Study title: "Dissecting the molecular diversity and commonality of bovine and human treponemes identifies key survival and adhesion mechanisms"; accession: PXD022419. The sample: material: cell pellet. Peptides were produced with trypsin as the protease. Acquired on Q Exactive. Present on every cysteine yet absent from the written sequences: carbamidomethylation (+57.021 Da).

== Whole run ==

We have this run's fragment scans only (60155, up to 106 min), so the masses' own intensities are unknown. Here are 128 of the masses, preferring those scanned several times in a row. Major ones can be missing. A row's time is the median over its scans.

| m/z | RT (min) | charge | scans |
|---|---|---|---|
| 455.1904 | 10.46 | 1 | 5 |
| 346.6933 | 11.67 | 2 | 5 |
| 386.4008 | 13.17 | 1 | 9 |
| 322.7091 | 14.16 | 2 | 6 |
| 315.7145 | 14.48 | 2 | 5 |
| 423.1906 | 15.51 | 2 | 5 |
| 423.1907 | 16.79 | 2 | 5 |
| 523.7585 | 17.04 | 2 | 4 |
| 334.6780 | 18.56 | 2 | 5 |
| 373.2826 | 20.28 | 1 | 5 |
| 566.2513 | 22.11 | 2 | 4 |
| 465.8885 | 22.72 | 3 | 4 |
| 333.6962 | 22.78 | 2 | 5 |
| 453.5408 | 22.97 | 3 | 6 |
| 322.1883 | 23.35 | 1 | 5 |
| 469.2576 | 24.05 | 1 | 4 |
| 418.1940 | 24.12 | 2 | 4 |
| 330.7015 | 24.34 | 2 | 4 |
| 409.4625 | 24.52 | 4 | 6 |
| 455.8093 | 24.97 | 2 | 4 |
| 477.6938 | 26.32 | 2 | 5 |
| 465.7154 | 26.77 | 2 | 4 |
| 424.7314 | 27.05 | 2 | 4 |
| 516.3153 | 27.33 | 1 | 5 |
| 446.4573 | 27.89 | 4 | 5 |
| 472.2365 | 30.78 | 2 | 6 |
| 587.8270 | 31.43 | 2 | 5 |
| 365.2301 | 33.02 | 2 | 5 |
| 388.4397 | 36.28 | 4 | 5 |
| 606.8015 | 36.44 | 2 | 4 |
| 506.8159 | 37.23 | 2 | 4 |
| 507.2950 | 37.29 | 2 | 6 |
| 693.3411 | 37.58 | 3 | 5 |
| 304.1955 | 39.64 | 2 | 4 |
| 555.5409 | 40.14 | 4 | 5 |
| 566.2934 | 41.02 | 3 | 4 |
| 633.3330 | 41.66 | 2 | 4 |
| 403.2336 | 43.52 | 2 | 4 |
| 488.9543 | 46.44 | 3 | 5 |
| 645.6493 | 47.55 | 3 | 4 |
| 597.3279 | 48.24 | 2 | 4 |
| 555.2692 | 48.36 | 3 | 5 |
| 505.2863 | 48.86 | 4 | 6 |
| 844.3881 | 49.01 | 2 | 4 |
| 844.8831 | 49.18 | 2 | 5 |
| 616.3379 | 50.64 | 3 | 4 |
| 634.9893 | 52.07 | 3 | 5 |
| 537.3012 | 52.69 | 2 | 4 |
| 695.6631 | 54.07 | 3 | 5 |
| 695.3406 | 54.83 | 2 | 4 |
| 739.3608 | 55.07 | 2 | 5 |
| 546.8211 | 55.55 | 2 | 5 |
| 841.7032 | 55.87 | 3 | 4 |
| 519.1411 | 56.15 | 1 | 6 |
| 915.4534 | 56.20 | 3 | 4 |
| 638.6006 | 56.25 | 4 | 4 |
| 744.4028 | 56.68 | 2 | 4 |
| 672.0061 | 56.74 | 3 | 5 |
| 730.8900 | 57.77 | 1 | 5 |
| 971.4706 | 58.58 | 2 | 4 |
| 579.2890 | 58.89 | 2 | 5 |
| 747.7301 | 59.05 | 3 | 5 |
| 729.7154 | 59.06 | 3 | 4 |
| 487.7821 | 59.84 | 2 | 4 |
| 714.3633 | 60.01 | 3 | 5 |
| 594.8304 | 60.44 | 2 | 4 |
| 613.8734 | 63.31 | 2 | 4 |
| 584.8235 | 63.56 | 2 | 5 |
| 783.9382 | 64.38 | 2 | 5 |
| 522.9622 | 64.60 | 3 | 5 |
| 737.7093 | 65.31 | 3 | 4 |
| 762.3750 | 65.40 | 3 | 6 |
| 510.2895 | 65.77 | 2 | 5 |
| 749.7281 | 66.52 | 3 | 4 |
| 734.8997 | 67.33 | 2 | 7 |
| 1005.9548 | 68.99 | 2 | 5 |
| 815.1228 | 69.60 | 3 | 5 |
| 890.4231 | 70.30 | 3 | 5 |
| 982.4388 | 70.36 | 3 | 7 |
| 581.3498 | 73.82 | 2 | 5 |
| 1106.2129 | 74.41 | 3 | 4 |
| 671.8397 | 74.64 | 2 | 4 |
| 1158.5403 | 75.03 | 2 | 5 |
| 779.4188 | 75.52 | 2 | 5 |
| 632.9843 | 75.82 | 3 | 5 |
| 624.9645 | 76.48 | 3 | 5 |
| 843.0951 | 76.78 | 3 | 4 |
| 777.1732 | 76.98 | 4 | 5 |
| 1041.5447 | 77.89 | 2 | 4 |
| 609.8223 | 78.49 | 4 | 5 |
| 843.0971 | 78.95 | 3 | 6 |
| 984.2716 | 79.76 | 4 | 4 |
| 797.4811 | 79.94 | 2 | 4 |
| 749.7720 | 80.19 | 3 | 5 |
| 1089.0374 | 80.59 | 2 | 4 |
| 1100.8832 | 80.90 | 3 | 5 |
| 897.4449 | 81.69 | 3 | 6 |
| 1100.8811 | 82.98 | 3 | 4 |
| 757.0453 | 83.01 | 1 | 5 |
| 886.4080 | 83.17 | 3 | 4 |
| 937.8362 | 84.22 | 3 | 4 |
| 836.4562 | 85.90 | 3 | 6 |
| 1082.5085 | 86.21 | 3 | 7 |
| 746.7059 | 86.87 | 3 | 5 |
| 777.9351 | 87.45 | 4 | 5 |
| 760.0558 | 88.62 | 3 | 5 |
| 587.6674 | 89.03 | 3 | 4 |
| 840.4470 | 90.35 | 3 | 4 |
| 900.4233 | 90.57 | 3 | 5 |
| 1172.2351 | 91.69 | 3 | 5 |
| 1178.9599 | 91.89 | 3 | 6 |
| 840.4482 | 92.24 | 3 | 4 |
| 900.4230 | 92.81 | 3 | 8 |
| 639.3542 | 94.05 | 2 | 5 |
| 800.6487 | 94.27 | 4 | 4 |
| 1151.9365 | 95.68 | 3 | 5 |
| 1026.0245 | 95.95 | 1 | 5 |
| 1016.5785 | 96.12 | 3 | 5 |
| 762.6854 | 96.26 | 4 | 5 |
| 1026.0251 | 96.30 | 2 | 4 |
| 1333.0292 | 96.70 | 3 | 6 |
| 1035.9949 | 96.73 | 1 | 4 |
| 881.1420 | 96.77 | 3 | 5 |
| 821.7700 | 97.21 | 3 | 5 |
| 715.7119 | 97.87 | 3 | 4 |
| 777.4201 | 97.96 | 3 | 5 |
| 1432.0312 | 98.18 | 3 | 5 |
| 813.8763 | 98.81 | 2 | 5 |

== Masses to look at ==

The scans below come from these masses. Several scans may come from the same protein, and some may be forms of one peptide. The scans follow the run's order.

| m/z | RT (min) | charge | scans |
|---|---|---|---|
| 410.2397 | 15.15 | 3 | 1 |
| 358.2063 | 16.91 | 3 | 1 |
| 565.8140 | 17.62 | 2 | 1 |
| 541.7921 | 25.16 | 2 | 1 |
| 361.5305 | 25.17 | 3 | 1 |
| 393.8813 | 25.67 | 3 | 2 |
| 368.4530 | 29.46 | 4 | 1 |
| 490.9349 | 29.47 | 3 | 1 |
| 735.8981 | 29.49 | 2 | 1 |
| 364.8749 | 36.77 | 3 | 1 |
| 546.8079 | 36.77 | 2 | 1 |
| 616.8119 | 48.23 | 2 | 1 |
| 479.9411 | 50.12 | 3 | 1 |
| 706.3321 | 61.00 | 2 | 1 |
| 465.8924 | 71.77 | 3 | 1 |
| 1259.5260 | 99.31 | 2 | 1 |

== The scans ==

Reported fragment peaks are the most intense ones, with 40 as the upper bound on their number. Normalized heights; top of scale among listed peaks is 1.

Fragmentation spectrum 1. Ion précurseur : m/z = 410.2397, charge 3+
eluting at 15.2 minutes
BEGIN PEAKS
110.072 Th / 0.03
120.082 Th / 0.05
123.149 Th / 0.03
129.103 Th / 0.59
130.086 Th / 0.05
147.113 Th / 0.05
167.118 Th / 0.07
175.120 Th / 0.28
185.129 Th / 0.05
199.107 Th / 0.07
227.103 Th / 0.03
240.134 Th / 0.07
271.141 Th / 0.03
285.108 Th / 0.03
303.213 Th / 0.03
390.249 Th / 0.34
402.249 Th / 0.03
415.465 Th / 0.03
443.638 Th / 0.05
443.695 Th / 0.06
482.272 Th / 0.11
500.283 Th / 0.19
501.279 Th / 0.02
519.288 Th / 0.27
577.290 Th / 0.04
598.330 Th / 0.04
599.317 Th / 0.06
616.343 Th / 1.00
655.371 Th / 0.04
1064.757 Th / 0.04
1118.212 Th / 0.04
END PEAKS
Candidates, best first: {"KQAATLPESKR": "99%"}
Source protein: Manganese transporter (troA, A0A0B7GTA8, Treponema phagedenis)
Assignments:
175.120 y1
303.213 y2
390.249 y3
519.288 y4
616.343 y5
500.283 b5
501.279 y4-H2O
598.330 y5-H2O
599.317 y5-NH3
240.134 b2-NH3
482.272 b5-H2O
199.107 int(PE-CO)
227.103 int(PE)
271.141 int(QAA)

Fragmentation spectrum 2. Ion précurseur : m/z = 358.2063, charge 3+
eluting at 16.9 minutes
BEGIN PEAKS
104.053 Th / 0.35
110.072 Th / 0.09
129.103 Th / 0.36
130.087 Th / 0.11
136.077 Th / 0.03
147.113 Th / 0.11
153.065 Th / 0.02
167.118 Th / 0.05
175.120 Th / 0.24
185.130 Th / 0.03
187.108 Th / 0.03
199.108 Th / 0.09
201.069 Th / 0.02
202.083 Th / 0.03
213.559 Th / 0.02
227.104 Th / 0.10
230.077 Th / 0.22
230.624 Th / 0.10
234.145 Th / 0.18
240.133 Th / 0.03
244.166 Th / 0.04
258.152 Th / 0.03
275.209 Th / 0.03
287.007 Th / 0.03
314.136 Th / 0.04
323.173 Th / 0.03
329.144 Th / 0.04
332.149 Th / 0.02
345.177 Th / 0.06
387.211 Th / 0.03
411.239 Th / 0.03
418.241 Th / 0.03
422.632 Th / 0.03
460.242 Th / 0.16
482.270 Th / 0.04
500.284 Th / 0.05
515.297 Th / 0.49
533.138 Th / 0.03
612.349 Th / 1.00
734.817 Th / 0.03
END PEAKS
Compared with scan 1, this peptide measures about 156.10 Da lighter. Recurring here: that scan's b5. Moved by the same mass: that scan's y2 to 147.113 (y1 here), y3 to 234.145 (y2 here), y5 to 460.242 (y4 here).
Candidates, best first: {"KQAATLPESK": "90%"}
Source protein: Manganese transporter (troA, A0A0B7GTA8, Treponema phagedenis)
Assignments:
147.113 y1
234.145 y2
460.242 y4
230.624 y4(2+)
500.284 b5
129.103 y1-H2O
130.087 y1-NH3
345.177 y3-H2O
240.133 b2-NH3
482.270 b5-H2O

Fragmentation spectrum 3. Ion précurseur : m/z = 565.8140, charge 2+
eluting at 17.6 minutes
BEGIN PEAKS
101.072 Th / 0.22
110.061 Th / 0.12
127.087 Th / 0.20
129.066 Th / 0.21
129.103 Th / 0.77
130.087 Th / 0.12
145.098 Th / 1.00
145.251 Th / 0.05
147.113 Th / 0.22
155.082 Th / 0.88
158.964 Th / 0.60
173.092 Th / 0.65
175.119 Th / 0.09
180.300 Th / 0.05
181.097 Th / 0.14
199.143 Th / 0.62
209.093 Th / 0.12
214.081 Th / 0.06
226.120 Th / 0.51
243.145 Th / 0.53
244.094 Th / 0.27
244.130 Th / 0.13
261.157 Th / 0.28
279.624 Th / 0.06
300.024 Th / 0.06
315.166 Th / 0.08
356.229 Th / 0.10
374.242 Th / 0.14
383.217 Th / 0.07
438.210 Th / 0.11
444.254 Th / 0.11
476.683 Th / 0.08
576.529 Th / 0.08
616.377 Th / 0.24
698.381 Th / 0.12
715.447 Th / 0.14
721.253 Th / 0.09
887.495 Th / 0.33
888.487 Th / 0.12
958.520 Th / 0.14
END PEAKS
Candidates, best first: {"ATAGDVNKLNK": "99%"}
Source protein: Manganese transporter (troA, A0A0B7GTA8, Treponema phagedenis)
Assignments:
147.113 y1
261.157 y2
374.242 y3
616.377 y5
715.447 y6
887.495 y8
444.254 y8(2+)
958.520 y9
173.092 b2
244.130 b3
129.103 y1-H2O
130.087 y1-NH3
243.145 y2-H2O
356.229 y3-H2O
155.082 b2-H2O
226.120 b3-H2O
145.098 a2
101.072 int(AG-CO)
129.066 int(AG)
244.094 int(AGD)

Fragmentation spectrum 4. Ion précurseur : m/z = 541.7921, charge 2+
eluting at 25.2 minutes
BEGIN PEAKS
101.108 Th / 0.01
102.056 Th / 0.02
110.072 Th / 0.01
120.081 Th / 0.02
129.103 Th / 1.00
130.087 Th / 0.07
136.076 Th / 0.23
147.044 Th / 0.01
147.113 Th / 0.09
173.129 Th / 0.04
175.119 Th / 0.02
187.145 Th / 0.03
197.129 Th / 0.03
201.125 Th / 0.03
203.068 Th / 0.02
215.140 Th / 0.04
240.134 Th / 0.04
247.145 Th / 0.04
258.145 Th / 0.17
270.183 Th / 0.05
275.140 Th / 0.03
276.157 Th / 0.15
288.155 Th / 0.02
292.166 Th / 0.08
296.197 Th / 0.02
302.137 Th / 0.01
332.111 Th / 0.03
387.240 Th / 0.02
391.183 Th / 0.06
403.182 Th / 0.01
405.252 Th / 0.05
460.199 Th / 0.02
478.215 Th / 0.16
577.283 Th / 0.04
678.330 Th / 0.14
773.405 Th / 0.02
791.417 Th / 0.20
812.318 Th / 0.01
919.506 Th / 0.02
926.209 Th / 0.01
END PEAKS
Candidates, best first: {"YKLTVSDEK": "99%"}
Source protein: Large ribosomal subunit protein bL34 (rpmH, A0A0B7GSJ0, Treponema phagedenis)
Assignments:
147.113 y1
276.157 y2
391.183 y3
478.215 y4
577.283 y5
678.330 y6
791.417 y7
919.506 y8
292.166 b2
405.252 b3
129.103 y1-H2O
130.087 y1-NH3
258.145 y2-H2O
773.405 y7-H2O
275.140 b2-NH3
387.240 b3-H2O
173.129 int(TV-CO)
187.145 int(LT-CO)
197.129 int(LT-H2O)
201.125 int(TV)
203.068 int(SD)
215.140 int(LT)
288.155 int(TVS)
302.137 int(VSD)
332.111 int(SDE)
403.182 int(TVSD)
101.108 imm. K
102.056 imm. E
136.076 imm. Y

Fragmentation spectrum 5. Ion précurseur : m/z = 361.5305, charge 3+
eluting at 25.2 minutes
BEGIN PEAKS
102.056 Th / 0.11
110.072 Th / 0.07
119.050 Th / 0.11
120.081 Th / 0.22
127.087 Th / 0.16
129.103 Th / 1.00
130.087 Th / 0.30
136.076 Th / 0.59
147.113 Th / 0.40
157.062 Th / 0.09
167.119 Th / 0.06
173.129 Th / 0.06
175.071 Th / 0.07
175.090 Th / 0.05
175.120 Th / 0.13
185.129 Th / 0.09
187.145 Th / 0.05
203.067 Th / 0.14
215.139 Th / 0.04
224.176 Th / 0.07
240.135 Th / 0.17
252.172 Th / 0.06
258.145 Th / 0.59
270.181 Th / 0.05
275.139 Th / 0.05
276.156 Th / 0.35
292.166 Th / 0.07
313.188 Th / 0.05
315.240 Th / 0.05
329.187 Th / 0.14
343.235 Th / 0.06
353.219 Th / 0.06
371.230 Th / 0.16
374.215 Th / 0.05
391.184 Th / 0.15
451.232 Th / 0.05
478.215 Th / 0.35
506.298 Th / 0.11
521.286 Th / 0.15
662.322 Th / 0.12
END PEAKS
The same neutral mass as scan 4, in a different charge state and at about the same time. Shared peaks include scan 4's b2, y1, y2, y3 and y4.
Candidates, best first: {"YKLTVSDEK": "99%"}
Source protein: Large ribosomal subunit protein bL34 (rpmH, A0A0B7GSJ0, Treponema phagedenis)
Assignments:
147.113 y1
276.156 y2
391.184 y3
478.215 y4
292.166 b2
506.298 b4
129.103 y1-H2O
130.087 y1-NH3
258.145 y2-H2O
275.139 b2-NH3
175.071 int(SD-CO)
187.145 int(LT-CO)
203.067 int(SD)
215.139 int(LT)
343.235 int(KLT)
102.056 imm. E
136.076 imm. Y

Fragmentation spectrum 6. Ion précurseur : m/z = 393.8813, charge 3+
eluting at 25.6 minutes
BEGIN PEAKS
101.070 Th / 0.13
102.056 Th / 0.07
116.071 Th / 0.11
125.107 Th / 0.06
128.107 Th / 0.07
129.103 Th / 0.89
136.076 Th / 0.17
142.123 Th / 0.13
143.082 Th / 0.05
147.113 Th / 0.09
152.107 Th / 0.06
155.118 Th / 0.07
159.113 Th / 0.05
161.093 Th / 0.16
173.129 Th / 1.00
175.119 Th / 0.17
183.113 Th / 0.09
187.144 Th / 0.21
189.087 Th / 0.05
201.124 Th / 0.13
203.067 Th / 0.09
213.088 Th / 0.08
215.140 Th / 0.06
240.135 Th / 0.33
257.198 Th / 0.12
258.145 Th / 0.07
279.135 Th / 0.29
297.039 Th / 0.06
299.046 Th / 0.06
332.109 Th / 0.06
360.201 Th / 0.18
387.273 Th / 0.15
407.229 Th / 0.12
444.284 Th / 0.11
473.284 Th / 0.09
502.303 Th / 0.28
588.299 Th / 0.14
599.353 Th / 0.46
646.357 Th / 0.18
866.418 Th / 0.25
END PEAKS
Candidates, best first: {"LTVSDEKKPY": "90%"}
Source protein: Large ribosomal subunit protein bL34 (rpmH, A0A0B7GSJ0, Treponema phagedenis)
Assignments:
279.135 y2
407.229 y3
866.418 y7
215.140 b2
646.357 y5-H2O
187.144 a2
102.056 imm. E
136.076 imm. Y

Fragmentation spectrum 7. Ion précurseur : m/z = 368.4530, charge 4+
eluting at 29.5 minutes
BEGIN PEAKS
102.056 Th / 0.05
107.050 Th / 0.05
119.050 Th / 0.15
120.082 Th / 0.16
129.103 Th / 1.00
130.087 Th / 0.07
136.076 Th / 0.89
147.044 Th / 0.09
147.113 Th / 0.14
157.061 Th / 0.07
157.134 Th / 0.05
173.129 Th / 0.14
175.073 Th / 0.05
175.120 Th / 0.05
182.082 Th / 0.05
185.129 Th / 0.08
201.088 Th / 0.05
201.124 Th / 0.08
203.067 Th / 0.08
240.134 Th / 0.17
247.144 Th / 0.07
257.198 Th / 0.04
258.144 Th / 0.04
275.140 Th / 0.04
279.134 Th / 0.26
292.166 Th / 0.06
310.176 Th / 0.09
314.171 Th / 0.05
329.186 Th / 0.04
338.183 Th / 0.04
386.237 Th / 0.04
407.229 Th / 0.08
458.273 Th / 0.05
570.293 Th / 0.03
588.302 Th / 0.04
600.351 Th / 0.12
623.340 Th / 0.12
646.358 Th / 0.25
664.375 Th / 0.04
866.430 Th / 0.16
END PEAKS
Against scan 6, the neutral mass is about 291.16 Da heavier. The peaks in common include that scan's y2, y3 and y7.
Candidates, best first: {"YKLTVSDEKKPY": "99%"}
Source protein: Large ribosomal subunit protein bL34 (rpmH, A0A0B7GSJ0, Treponema phagedenis)
Assignments:
182.082 y1
279.134 y2
407.229 y3
664.375 y5
866.430 y7
292.166 b2
646.358 y5-H2O
275.140 b2-NH3
102.056 imm. E
136.076 imm. Y

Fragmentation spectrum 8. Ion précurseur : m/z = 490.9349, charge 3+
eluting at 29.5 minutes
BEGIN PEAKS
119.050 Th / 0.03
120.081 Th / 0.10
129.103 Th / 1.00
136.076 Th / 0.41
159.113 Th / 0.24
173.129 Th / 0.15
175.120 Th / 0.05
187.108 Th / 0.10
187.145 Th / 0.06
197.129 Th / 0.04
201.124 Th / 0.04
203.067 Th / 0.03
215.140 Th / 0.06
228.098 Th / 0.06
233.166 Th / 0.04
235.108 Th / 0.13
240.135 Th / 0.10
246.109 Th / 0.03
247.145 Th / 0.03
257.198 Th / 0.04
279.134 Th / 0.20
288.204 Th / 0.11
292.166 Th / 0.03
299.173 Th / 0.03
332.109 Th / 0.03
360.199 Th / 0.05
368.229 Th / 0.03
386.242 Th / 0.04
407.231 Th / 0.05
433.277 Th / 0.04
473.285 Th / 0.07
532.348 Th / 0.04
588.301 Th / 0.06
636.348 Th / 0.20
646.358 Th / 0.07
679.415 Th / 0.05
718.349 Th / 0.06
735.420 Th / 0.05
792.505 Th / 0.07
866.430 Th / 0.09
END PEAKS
The same neutral mass as scan 7, in a different charge state and at about the same time. Recurring here: scan 7's b2, y2, y3 and y7.
Candidates, best first: {"YKLTVSDEKKPY": "90%"}
Source protein: Large ribosomal subunit protein bL34 (rpmH, A0A0B7GSJ0, Treponema phagedenis)
Assignments:
279.134 y2
407.231 y3
866.430 y7
292.166 b2
646.358 y5-H2O
636.348 b11-H2O(2+)
332.109 int(SDE)
368.229 int(EKK-H2O)
386.242 int(EKK)
136.076 imm. Y

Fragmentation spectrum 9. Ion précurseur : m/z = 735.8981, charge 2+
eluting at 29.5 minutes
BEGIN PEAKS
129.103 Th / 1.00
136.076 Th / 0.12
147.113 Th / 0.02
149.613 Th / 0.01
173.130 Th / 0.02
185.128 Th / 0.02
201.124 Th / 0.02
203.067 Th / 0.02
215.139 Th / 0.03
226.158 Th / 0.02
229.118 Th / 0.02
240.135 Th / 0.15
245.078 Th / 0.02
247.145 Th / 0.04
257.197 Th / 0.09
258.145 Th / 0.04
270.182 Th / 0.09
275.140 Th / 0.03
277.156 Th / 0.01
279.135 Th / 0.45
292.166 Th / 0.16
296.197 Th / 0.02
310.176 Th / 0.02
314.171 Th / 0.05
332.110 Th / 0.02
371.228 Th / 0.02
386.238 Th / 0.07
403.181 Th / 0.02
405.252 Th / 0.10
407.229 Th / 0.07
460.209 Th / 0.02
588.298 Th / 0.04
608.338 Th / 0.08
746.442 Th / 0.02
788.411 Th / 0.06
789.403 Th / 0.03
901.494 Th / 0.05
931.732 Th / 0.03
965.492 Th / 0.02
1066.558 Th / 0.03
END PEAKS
Same neutral mass as scan 8, at another charge and at about the same time. The peaks in common include scan 8's b2, y2 and y3.
Candidates, best first: {"YKLTVSDEKKPY": "90%"}
Source protein: Large ribosomal subunit protein bL34 (rpmH, A0A0B7GSJ0, Treponema phagedenis)
Assignments:
279.135 y2
407.229 y3
965.492 y8
1066.558 y9
292.166 b2
405.252 b3
275.140 b2-NH3
789.403 b7-H2O
332.110 int(SDE)
386.238 int(EKK)
403.181 int(TVSD)
136.076 imm. Y

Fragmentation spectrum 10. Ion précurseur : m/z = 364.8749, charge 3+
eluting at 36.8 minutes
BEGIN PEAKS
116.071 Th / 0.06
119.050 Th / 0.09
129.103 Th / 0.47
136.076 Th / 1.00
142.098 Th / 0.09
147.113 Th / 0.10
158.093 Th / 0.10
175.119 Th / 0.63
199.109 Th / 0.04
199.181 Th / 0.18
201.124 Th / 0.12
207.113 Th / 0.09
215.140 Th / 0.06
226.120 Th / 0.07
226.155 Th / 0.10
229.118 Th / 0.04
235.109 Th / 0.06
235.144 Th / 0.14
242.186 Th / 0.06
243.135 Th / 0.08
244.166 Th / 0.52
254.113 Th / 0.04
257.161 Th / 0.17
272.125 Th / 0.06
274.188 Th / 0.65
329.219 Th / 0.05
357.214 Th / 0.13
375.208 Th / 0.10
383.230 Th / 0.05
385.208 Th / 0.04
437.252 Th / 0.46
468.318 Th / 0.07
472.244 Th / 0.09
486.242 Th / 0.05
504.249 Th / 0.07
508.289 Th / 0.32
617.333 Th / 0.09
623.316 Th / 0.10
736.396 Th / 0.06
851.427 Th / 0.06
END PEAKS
Candidates, best first: {"LKDLDAYVR": "98%"}
Source protein: Manganese transporter (troA, A0A0B7GTA8, Treponema phagedenis)
Assignments:
175.119 y1
274.188 y2
437.252 y3
508.289 y4
623.316 y5
736.396 y6
851.427 y7
242.186 b2
357.214 b3
158.093 y1-NH3
257.161 y2-NH3
329.219 a3
201.124 int(DL-CO)
207.113 int(AY-CO)
229.118 int(DL)
235.109 int(AY)
472.244 int(KDLD)
136.076 imm. Y

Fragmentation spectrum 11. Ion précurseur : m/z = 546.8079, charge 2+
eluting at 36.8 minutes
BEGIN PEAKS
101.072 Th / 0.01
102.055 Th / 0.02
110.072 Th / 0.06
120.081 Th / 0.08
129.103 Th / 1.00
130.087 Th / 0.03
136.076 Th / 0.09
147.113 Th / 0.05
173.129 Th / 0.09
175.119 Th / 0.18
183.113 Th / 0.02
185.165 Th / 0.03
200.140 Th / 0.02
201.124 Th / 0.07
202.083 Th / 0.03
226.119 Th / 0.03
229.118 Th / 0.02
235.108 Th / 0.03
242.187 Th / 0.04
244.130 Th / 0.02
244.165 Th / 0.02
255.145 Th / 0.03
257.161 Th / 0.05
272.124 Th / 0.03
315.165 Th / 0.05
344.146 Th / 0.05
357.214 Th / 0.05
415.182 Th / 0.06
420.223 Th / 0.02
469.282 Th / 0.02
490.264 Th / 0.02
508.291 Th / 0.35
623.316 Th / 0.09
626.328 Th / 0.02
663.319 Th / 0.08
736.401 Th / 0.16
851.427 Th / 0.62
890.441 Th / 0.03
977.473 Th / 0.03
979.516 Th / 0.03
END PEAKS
Same neutral mass as scan 10, in a different charge state and at about the same time. The peaks in common include scan 10's b2, b3, y1, y4, y5, y6 and y7.
Candidates, best first: {"LKDLDAYVR": "99%"}
Source protein: Manganese transporter (troA, A0A0B7GTA8, Treponema phagedenis)
Assignments:
175.119 y1
508.291 y4
623.316 y5
736.401 y6
851.427 y7
979.516 y8
490.264 y8(2+)
242.187 b2
357.214 b3
257.161 y2-NH3
420.223 y3-NH3
201.124 int(DL-CO)
229.118 int(DL)
235.108 int(AY)
244.130 int(KD)
344.146 int(DLD)
415.182 int(DLDA)
136.076 imm. Y

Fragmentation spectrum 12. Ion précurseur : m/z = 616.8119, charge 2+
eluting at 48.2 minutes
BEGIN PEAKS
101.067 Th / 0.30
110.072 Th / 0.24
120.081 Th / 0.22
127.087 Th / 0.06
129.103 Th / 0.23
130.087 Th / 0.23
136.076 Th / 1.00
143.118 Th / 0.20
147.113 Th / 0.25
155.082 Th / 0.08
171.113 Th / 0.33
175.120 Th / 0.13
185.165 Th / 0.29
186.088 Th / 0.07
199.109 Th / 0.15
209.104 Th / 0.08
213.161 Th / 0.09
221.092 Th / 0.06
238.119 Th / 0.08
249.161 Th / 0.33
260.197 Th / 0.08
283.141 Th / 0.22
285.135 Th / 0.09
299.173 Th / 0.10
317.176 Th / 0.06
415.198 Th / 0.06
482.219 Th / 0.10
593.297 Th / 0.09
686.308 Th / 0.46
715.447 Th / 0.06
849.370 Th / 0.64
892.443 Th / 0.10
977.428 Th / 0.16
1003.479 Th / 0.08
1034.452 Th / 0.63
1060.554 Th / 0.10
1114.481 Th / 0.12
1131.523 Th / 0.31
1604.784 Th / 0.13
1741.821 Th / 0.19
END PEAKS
Candidates, best first: none found
A peptide near this m/z would explain some peaks: TPGQYGFCFR [z=2] - y1 175.120, b2 199.109, y3 482.219, y5 686.308, y6 849.370, y7 977.428, y8 1034.452

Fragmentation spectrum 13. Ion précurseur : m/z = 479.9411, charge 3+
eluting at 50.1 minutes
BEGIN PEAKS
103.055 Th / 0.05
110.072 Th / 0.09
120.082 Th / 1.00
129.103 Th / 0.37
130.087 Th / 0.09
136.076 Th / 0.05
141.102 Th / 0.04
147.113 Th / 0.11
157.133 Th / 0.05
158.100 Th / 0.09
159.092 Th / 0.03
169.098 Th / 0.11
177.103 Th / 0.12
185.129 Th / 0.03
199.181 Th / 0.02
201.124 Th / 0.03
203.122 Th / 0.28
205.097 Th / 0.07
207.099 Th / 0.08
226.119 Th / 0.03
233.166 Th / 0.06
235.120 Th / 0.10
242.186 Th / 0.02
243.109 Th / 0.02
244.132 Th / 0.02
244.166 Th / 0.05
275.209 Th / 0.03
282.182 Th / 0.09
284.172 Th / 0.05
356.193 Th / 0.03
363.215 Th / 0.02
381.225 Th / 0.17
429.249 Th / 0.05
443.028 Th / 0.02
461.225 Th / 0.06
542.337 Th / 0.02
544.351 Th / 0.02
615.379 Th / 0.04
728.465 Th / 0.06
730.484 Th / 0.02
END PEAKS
Candidates, best first: {"IPAIFIESSVPHK": "90%"}
Source protein: Manganese transporter (troA, A0A0B7GTA8, Treponema phagedenis)
Assignments:
147.113 y1
284.172 y2
381.225 y3
282.182 b3
542.337 b5
129.103 y1-H2O
130.087 y1-NH3
363.215 y3-H2O
141.102 int(PA-CO)
157.133 int(AI-CO)
169.098 int(PA)
185.129 int(AI)
235.120 int(PH)
429.249 int(PAIF)
110.072 imm. H
120.082 imm. F

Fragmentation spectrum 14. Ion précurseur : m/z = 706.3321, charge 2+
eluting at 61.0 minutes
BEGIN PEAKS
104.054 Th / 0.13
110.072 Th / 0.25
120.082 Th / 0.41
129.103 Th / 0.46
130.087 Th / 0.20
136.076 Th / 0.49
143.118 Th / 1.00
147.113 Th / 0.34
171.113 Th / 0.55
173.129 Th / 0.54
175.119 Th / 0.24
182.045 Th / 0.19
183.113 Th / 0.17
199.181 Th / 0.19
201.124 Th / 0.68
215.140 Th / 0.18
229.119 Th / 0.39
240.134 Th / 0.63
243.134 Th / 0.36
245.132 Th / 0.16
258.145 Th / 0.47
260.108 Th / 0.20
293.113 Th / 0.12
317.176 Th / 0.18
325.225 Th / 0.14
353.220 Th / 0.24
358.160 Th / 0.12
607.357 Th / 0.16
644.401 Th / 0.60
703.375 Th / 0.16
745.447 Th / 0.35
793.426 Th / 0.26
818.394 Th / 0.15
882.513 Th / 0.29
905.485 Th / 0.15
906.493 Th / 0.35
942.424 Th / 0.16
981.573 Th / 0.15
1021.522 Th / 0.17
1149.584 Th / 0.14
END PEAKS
Candidates, best first: {"DM(+15.99)QDLADFIATR": "99%"}
Source protein: Manganese transporter (troA, A0A0B7GTA8, Treponema phagedenis)
Assignments:
175.119 y1
607.357 y5
793.426 y7
906.493 y8
1021.522 y9
1149.584 y10
104.054 imm. M
120.082 imm. F
Another precursor seems to contribute: GLSLIEVEYEVHTPVSTIK [z=3] - y1 147.113, b2 171.113, b3 258.145, y6 644.401, y7 745.447, y9 981.573

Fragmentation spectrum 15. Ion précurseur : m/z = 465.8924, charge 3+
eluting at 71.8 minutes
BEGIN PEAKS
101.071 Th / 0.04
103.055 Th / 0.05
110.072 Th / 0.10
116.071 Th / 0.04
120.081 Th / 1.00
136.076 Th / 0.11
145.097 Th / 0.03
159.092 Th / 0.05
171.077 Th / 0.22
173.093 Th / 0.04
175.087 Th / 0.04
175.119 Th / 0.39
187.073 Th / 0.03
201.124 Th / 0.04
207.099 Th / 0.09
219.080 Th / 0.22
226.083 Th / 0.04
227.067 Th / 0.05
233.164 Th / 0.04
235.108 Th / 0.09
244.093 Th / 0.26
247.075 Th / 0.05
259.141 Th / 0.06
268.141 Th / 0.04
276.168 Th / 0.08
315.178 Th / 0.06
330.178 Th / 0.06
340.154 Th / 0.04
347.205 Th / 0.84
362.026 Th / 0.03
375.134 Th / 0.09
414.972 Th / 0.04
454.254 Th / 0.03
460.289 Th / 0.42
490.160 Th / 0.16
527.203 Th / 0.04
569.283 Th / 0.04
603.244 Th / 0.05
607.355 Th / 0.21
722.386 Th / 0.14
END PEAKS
Candidates, best first: {"DMQDLADFIATR": "99%"}
Source protein: Manganese transporter (troA, A0A0B7GTA8, Treponema phagedenis)
Assignments:
175.119 y1
276.168 y2
347.205 y3
460.289 y4
607.355 y5
722.386 y6
247.075 b2
375.134 b3
490.160 b4
603.244 b5
259.141 y2-NH3
330.178 y3-NH3
219.080 a2
145.097 int(AT-CO)
173.093 int(AT)
187.073 int(AD)
244.093 int(QD)
101.071 imm. Q
120.081 imm. F

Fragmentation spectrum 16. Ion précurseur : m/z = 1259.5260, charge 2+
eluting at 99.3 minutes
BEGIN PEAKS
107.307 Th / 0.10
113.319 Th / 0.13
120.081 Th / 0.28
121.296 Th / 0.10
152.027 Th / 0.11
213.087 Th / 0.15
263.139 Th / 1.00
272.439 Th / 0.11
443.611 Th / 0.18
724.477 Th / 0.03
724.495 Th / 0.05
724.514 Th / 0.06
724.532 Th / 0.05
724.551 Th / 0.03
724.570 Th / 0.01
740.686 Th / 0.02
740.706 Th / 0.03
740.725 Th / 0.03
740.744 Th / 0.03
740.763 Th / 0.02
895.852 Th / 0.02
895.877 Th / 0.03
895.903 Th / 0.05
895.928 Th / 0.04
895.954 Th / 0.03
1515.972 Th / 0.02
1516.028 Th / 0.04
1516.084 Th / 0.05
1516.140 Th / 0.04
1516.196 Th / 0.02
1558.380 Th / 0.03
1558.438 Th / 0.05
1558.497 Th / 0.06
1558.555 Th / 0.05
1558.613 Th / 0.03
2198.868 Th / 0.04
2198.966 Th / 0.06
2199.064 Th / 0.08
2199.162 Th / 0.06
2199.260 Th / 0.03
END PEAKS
Candidates, best first: no reliable match

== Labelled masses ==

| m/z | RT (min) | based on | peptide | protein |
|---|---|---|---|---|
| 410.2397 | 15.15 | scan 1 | KQAATLPESKR | troA |
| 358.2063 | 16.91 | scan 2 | KQAATLPESK | troA |
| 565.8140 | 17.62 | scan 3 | ATAGDVNKLNK | troA |
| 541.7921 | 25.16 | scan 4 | YKLTVSDEK | rpmH |
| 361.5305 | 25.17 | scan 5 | YKLTVSDEK | rpmH |
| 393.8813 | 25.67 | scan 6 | LTVSDEKKPY | rpmH |
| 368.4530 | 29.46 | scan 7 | YKLTVSDEKKPY | rpmH |
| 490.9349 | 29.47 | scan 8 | YKLTVSDEKKPY | rpmH |
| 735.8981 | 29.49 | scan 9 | YKLTVSDEKKPY | rpmH |
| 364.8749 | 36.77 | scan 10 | LKDLDAYVR | troA |
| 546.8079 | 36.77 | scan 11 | LKDLDAYVR | troA |
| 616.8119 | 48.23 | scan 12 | no label | - |
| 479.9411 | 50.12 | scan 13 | IPAIFIESSVPHK | troA |
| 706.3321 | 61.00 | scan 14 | DM(+15.99)QDLADFIATR | troA |
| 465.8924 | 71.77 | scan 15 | DMQDLADFIATR | troA |
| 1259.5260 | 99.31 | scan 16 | no label | - |

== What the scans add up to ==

- Scans 1, 2, 3, 10, 11, 13, 14 and 15: 6 peptides of Manganese transporter (troA, A0A0B7GTA8, Treponema phagedenis). These scans cover residues 72-82, 174-193, 229-240 and 242-254 of its 309 residues.
- Scans 4, 5, 6, 7, 8 and 9: 3 peptides of Large ribosomal subunit protein bL34 (rpmH, A0A0B7GSJ0, Treponema phagedenis). These scans cover residues 40-51 of its 51 residues.